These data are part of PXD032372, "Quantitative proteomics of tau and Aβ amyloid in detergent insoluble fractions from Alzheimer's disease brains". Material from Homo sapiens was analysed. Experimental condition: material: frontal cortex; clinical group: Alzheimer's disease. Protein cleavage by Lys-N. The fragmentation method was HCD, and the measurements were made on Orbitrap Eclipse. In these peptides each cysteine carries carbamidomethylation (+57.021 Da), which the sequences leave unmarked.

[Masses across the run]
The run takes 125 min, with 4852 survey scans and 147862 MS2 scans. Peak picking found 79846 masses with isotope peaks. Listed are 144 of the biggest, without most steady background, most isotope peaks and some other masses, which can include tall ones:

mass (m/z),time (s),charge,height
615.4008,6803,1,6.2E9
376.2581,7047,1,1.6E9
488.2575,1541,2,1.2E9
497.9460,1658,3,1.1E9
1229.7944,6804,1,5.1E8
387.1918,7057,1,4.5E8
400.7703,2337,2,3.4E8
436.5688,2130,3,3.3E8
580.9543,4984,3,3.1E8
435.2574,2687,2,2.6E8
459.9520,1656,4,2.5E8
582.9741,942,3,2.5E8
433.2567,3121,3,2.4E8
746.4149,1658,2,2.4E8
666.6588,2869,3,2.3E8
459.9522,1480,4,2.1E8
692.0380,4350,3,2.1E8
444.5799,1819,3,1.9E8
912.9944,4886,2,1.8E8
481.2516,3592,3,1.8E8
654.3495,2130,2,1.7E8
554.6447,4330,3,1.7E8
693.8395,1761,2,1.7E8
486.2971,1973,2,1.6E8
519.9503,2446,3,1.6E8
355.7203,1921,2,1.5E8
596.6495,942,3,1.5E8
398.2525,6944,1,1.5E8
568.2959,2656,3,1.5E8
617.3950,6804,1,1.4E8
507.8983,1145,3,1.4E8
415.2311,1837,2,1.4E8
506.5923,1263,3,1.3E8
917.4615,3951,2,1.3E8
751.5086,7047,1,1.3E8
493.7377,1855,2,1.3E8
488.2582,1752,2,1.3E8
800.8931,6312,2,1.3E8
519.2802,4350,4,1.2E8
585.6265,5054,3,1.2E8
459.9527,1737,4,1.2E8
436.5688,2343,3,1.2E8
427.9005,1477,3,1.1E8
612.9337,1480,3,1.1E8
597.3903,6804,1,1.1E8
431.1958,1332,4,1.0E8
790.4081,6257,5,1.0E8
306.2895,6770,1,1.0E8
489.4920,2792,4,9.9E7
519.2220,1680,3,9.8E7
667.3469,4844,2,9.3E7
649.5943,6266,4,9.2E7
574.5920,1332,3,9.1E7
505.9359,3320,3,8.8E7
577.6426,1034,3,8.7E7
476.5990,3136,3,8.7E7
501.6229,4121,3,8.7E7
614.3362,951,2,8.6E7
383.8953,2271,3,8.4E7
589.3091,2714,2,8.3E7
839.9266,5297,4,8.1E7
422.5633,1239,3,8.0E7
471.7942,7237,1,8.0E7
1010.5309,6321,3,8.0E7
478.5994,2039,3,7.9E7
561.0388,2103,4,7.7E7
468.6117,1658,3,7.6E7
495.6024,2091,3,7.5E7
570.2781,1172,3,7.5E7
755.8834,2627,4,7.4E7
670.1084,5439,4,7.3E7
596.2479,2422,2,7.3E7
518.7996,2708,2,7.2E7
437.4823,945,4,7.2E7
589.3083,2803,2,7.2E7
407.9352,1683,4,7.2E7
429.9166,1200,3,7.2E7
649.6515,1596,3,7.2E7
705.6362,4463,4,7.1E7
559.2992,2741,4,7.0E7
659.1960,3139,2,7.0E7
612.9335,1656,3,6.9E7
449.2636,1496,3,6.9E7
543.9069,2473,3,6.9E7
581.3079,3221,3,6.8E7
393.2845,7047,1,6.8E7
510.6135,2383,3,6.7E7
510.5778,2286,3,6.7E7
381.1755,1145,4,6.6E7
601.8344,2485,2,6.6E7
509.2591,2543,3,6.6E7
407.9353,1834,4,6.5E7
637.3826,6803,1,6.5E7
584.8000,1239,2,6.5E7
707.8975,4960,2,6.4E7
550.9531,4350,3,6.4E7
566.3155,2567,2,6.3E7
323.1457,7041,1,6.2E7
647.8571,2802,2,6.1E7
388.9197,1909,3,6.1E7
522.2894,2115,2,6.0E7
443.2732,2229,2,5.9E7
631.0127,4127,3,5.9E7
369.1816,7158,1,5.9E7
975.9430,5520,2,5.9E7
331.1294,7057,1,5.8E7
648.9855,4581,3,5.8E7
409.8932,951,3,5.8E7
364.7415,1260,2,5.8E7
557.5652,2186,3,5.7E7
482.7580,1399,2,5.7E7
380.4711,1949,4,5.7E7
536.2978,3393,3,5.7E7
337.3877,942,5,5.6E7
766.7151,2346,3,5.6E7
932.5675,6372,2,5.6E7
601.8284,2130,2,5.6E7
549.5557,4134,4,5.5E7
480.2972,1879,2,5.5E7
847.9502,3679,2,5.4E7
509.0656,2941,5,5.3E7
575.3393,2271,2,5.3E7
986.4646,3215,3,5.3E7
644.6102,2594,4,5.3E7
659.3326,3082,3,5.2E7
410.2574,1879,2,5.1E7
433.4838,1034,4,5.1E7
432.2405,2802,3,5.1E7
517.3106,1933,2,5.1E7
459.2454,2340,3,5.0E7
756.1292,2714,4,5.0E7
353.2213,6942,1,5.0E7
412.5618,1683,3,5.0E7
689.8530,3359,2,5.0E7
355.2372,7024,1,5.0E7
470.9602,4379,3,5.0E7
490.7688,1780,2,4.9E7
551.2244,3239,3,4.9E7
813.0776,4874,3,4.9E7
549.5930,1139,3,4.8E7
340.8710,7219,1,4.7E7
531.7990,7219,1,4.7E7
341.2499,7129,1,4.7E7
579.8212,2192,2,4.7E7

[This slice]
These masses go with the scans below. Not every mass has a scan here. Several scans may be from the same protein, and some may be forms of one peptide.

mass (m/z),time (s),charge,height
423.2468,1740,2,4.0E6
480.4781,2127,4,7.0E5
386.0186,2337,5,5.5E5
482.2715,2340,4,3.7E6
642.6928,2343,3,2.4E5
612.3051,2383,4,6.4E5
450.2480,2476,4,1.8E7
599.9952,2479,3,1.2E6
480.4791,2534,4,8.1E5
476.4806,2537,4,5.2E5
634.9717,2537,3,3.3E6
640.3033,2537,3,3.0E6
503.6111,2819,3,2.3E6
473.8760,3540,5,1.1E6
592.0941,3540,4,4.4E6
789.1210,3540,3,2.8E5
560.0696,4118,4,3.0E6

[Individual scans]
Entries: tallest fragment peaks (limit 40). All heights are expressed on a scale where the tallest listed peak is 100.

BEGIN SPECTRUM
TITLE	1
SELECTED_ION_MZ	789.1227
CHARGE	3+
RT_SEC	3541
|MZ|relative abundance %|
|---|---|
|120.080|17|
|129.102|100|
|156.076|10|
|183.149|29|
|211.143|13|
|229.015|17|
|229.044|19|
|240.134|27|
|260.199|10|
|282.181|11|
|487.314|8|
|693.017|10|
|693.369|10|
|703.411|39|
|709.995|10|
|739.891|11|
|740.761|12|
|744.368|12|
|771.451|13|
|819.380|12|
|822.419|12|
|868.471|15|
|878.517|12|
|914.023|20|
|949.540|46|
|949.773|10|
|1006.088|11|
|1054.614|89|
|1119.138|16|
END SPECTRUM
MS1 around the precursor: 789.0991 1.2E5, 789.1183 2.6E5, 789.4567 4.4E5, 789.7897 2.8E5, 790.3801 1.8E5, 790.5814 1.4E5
Peptide: KEPIAASTNRGKDLIGVQNLLK
Assignment confidence: 90%
From: Spectrin alpha chain, non-erythrocytic 1 (SPTAN1, Q13813)
Annotation: 129.102 is y1-H2O; 1054.614 is y20++; 949.540 is y18++; 703.411 is y20+++; 240.134 is b2-H2O; 914.023 is y17++; 1119.138 is y21++; 878.517 is y16++; 1006.088 is y19++; 282.181 is internal-PIA; 260.199 is y2

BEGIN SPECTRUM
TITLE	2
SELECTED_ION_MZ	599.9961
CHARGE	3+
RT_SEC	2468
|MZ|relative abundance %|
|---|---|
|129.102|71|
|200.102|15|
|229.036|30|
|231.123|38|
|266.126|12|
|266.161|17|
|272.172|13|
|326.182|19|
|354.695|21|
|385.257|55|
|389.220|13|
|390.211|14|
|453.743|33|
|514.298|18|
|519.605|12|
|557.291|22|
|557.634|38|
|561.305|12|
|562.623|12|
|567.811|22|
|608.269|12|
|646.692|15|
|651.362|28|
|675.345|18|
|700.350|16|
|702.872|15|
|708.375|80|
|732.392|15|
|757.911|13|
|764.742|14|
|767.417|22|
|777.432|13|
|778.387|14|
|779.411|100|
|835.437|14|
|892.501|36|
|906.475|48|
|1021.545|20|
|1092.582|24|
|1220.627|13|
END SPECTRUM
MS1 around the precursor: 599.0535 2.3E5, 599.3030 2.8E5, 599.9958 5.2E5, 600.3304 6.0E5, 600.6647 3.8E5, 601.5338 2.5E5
Peptide: KHQALQAEIAGHEPRI
Assignment confidence: 99%
From: Spectrin alpha chain, non-erythrocytic 1 (SPTAN1, Q13813)
Annotation: 779.411 is y7; 708.375 is y6; 385.257 is y3; 906.475 is b8; 892.501 is y8; 453.743 is b8++; 651.362 is y5; 1092.582 is y10; 354.695 is y6++; 1021.545 is y9; 326.182 is y5++; 514.298 is y4; 266.161 is b2; 702.872 is y13++; 200.102 is internal-QA; 390.211 is y7++; 835.437 is y15++; 757.911 is y14-H2O++; 1220.627 is y11; 389.220 is b7++; 777.432 is b7; 561.305 is b5-NH3; 266.126 is internal-HQ

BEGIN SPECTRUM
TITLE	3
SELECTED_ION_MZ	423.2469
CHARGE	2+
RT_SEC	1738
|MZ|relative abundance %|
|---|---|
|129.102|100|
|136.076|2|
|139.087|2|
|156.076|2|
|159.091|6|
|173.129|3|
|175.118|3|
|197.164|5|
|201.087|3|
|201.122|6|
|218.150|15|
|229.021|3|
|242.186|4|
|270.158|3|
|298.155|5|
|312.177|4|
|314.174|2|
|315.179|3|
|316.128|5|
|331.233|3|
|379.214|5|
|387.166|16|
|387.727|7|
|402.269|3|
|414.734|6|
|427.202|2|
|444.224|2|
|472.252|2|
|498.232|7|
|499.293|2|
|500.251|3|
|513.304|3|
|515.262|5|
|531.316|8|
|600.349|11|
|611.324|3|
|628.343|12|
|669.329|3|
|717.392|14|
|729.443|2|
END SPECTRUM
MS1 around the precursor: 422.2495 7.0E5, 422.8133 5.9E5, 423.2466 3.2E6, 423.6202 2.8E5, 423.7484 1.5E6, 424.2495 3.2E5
Peptide: KWEALKA
Assignment confidence: 99%
From: Spectrin alpha chain, non-erythrocytic 1 (SPTAN1, Q13813)
Annotation: 387.166 is internal-WEA; 218.150 is y2; 717.392 is y6; 628.343 is b5; 600.349 is a5; 531.316 is y5; 498.232 is b4-NH3; 159.091 is immonium W; 414.734 is prec-NH3++; 201.122 is y2-NH3; 298.155 is b2-NH3; 515.262 is b4; 402.269 is y4; 611.324 is b5-NH3; 315.179 is b2; 513.304 is y5-H2O; 500.251 is internal-WEAL; 331.233 is y3; 444.224 is b3; 427.202 is b3-NH3

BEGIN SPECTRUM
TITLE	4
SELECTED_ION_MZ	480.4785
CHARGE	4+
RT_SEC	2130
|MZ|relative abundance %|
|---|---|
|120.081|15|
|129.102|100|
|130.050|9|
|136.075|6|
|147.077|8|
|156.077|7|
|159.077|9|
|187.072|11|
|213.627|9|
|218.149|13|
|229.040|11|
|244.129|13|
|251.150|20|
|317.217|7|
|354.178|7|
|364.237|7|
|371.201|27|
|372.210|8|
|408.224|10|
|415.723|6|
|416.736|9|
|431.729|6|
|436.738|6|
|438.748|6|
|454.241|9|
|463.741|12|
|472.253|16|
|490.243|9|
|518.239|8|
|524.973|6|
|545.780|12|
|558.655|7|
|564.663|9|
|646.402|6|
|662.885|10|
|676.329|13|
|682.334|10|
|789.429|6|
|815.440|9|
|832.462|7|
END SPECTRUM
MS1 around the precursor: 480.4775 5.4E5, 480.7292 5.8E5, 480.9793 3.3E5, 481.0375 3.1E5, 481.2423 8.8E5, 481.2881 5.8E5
Peptide: KGNAM(ox)VEEGHFAAEDVKA
Assignment confidence: 60%
From: Spectrin alpha chain, non-erythrocytic 1 (SPTAN1, Q13813), if the peptide is right
Annotation: 371.201 is b4; 120.081 is immonium F; 218.149 is y2; 454.241 is b5-CH4SO; 490.243 is a5; 518.239 is b5; 354.178 is b4-NH3; 317.217 is y3

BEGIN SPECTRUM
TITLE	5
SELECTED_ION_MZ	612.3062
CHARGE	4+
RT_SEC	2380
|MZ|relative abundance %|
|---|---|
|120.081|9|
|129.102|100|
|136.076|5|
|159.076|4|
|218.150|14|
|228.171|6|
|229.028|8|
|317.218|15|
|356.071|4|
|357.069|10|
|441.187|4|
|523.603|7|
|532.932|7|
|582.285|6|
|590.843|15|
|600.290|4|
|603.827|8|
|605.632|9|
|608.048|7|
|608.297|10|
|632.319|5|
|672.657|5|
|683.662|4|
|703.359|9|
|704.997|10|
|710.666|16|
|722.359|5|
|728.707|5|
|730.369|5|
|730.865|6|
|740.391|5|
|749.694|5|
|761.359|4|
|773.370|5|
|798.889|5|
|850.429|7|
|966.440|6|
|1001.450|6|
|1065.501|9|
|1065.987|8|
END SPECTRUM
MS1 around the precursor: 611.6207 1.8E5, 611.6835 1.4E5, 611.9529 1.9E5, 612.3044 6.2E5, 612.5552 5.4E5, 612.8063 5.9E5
Peptide: KAVTQKGNAM(ox)VEEGHFAAEDVKA
Assignment confidence: 90%
From: Spectrin alpha chain, non-erythrocytic 1 (SPTAN1, Q13813)
Annotation: 710.666 is b20+++; 317.218 is y3; 218.150 is y2; 608.297 is prec-NH3++++ isotope; 605.632 is b17+++; 1065.501 is b20++; 120.081 is immonium F; 703.359 is y7; 1065.987 is y20-NH3++; 850.429 is y8; 532.932 is b15+++; 608.048 is prec-NH3++++; 730.865 is b14++ isotope; 773.370 is y22+++; 749.694 is y21+++; 730.369 is b14++; 798.889 is b15++; 632.319 is y6

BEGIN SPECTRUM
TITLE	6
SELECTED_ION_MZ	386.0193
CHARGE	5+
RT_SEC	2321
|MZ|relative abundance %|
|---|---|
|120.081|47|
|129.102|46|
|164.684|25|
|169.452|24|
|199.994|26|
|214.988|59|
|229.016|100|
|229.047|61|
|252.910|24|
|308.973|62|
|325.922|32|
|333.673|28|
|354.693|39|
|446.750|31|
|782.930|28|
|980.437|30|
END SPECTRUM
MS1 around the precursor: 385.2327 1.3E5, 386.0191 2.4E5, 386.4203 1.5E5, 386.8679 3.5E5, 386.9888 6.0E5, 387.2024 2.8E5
Peptide: KKHQALQAEIAGHEPRI
Assignment confidence: 60%
From: Spectrin alpha chain, non-erythrocytic 1 (SPTAN1, Q13813), if the peptide is right
Annotation: 129.102 is b2++; 354.693 is y6++; 446.750 is y8++

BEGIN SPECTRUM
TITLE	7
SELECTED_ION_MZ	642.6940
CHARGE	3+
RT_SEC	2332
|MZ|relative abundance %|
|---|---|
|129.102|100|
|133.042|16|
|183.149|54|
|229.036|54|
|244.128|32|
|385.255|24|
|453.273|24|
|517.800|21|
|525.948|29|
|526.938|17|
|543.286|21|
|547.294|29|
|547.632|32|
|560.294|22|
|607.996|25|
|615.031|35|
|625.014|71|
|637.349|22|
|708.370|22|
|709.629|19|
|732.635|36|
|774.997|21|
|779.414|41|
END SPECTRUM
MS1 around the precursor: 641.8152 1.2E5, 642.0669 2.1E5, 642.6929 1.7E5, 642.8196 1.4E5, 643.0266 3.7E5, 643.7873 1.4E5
Relative to scan 2, the neutral mass is about 128.09 Da heavier. The peaks in common include scan 2's y3, y6 and y7. Moved by the same mass, divided by the ion's charge: that scan's b7++ to 453.273 (b8++ here), b8++ to 517.800 (b9++ here).
Peptide: KKHQALQAEIAGHEPRI
Assignment confidence: 90%
From: Spectrin alpha chain, non-erythrocytic 1 (SPTAN1, Q13813)
Annotation: 129.102 is b2++; 779.414 is y7; 385.255 is y3; 453.273 is b8++; 708.370 is y6; 517.800 is b9++

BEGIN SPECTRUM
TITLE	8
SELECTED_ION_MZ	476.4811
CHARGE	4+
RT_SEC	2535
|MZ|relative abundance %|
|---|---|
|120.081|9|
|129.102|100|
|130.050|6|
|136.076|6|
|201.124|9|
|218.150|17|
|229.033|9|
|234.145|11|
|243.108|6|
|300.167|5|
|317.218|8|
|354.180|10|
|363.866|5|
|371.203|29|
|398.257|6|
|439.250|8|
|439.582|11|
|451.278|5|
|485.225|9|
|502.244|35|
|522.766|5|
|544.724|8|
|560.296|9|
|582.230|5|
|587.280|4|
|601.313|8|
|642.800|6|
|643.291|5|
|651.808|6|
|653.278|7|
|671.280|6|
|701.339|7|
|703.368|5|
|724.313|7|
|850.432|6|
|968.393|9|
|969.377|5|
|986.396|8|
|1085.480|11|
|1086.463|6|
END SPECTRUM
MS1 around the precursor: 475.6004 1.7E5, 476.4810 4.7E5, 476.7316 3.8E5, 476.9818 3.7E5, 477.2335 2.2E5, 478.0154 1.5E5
Relative to scan 5, this peptide measures about 543.30 Da lighter. Recurring here: that scan's y2, y3, y7 and y8.
Peptide: KGNAMVEEGHFAAEDVKA
Assignment confidence: 99%
From: Spectrin alpha chain, non-erythrocytic 1 (SPTAN1, Q13813)
Annotation: 502.244 is b5; 371.203 is b4; 218.150 is y2; 354.180 is b4-NH3; 120.081 is immonium F; 201.124 is y2-NH3; 601.313 is b6; 317.218 is y3; 701.339 is y13++; 850.432 is y8; 651.808 is y12++; 243.108 is internal-GNA; 642.800 is y12-H2O++; 703.368 is y7; 522.766 is y10++; 300.167 is b3; 643.291 is y12-NH3++; 587.280 is y11++

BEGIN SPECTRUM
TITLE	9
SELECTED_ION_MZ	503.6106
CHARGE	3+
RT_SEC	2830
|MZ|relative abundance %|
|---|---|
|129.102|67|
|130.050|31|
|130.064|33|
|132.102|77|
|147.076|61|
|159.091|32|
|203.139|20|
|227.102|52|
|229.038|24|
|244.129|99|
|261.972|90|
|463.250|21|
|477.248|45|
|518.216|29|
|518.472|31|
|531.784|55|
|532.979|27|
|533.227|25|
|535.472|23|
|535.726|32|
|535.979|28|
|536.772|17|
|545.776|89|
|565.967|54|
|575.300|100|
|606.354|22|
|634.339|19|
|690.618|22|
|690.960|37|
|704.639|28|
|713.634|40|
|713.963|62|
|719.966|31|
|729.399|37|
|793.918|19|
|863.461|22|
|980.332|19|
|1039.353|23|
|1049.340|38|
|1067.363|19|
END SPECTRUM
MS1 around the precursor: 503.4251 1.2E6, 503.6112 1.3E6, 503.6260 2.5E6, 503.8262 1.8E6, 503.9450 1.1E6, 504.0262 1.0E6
Peptide: KLHELNQKWEAL
Assignment confidence: 90%
From: Spectrin alpha chain, non-erythrocytic 1 (SPTAN1, Q13813)
Annotation: 132.102 is y1; 159.091 is immonium W; 863.461 is b7; 203.139 is y2

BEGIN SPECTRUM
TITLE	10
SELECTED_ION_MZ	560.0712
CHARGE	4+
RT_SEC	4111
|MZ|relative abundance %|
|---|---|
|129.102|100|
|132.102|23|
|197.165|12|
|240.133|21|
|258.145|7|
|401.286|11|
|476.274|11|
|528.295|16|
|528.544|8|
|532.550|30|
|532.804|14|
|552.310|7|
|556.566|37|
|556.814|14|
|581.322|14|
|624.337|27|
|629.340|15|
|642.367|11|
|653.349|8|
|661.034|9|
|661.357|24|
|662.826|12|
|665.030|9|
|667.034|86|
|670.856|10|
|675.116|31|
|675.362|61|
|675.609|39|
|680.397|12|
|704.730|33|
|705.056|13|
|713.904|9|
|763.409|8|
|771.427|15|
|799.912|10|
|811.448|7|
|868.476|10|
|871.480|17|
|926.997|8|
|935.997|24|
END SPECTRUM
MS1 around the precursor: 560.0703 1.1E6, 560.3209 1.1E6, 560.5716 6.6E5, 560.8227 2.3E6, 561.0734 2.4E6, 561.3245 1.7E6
Peptide: KEPIAASTNRGKDLIGVQNLL
Assignment confidence: 60%
From: Spectrin alpha chain, non-erythrocytic 1 (SPTAN1, Q13813), if the peptide is right
Annotation: 132.102 is y1; 240.133 is b2-H2O; 665.030 is b19+++; 258.145 is b2

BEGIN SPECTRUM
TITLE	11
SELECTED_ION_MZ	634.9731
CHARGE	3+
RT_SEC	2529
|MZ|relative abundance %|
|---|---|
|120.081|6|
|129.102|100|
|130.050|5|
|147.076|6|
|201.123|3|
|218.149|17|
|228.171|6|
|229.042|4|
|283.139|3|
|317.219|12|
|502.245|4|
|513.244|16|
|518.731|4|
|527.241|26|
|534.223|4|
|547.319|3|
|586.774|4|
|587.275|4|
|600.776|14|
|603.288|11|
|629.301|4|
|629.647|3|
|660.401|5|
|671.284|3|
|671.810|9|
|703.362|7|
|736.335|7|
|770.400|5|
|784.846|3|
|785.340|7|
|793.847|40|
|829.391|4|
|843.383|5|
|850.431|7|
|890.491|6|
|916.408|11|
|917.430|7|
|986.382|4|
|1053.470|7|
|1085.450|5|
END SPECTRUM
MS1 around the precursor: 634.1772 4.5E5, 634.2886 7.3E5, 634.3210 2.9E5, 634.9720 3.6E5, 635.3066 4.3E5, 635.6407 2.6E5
The same neutral mass as scan 8, in a different charge state and at about the same time. Shared peaks include scan 8's b5, y2, y3, y7, y8 and y11++.
Peptide: KGNAMVEEGHFAAEDVKA
Assignment confidence: 99%
From: Spectrin alpha chain, non-erythrocytic 1 (SPTAN1, Q13813)
Annotation: 793.847 is b15++; 527.241 is b10++; 218.149 is y2; 600.776 is b11++; 317.219 is y3; 916.408 is b9; 671.810 is b13++; 1053.470 is b10; 785.340 is b15-NH3++; 736.335 is b14++; 850.431 is y8; 703.362 is y7; 228.171 is internal-VK; 120.081 is immonium F; 843.383 is b16++; 502.245 is b5; 587.275 is y11++; 629.301 is prec-NH3+++; 518.731 is b10-NH3++; 283.139 is b3-NH3; 201.123 is y2-NH3; 784.846 is b15-H2O++

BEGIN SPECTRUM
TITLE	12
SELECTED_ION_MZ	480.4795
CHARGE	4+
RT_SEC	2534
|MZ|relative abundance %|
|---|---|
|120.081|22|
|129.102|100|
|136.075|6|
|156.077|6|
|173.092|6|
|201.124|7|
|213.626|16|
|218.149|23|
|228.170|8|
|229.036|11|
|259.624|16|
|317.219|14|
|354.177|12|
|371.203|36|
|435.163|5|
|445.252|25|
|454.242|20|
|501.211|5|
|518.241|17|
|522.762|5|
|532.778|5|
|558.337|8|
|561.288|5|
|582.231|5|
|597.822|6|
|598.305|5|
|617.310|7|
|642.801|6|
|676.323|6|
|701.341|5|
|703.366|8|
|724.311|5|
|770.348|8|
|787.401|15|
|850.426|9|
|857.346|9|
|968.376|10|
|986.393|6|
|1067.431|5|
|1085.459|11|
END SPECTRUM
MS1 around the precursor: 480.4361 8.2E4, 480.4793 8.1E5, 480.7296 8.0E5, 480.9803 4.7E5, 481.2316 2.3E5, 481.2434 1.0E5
Compared with scan 11, this peptide measures about 15.99 Da heavier. Shared peaks include scan 11's y2, y3, y7 and y8. Shifted by that mass: scan 11's b5 to 518.241.
Peptide: KGNAM(ox)VEEGHFAAEDVKA
Assignment confidence: 99%
From: Spectrin alpha chain, non-erythrocytic 1 (SPTAN1, Q13813)
Annotation: 371.203 is b4; 218.149 is y2; 120.081 is immonium F; 454.242 is b5-CH4SO; 518.241 is b5; 259.624 is b5++; 317.219 is y3; 354.177 is b4-NH3; 850.426 is y8; 703.366 is y7; 201.124 is y2-NH3; 617.310 is b6; 642.801 is y12-H2O++; 701.341 is y13++; 501.211 is b5-NH3; 561.288 is y5; 522.762 is y10++

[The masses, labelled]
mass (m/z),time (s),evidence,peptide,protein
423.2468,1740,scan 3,KWEALKA,SPTAN1
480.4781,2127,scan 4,KGNAM(ox)VEEGHFAAEDVKA (uncertain),"SPTAN1, if the peptide is right"
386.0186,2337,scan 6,KKHQALQAEIAGHEPRI (uncertain),"SPTAN1, if the peptide is right"
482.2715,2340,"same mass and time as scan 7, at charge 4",KKHQALQAEIAGHEPRI,SPTAN1
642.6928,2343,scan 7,KKHQALQAEIAGHEPRI,SPTAN1
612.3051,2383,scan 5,KAVTQKGNAM(ox)VEEGHFAAEDVKA,SPTAN1
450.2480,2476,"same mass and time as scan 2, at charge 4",KHQALQAEIAGHEPRI,SPTAN1
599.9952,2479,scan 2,KHQALQAEIAGHEPRI,SPTAN1
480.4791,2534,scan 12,KGNAM(ox)VEEGHFAAEDVKA,SPTAN1
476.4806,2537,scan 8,KGNAMVEEGHFAAEDVKA,SPTAN1
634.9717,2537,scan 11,KGNAMVEEGHFAAEDVKA,SPTAN1
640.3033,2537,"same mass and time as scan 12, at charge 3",KGNAM(ox)VEEGHFAAEDVKA,SPTAN1
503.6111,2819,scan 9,KLHELNQKWEAL,SPTAN1
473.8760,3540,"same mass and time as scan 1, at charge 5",KEPIAASTNRGKDLIGVQNLLK,SPTAN1
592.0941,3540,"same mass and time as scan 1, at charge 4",KEPIAASTNRGKDLIGVQNLLK,SPTAN1
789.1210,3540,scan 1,KEPIAASTNRGKDLIGVQNLLK,SPTAN1
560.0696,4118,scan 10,KEPIAASTNRGKDLIGVQNLL (uncertain),"SPTAN1, if the peptide is right"

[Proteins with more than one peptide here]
- Scans 1, 2, 3, 5, 7, 8, 9, 11 and 12: 7 peptides of Spectrin alpha chain, non-erythrocytic 1 (SPTAN1, Q13813). These scans cover residues 803-877 of its 2472 residues. Scans 4, 6 and 10 may belong here too.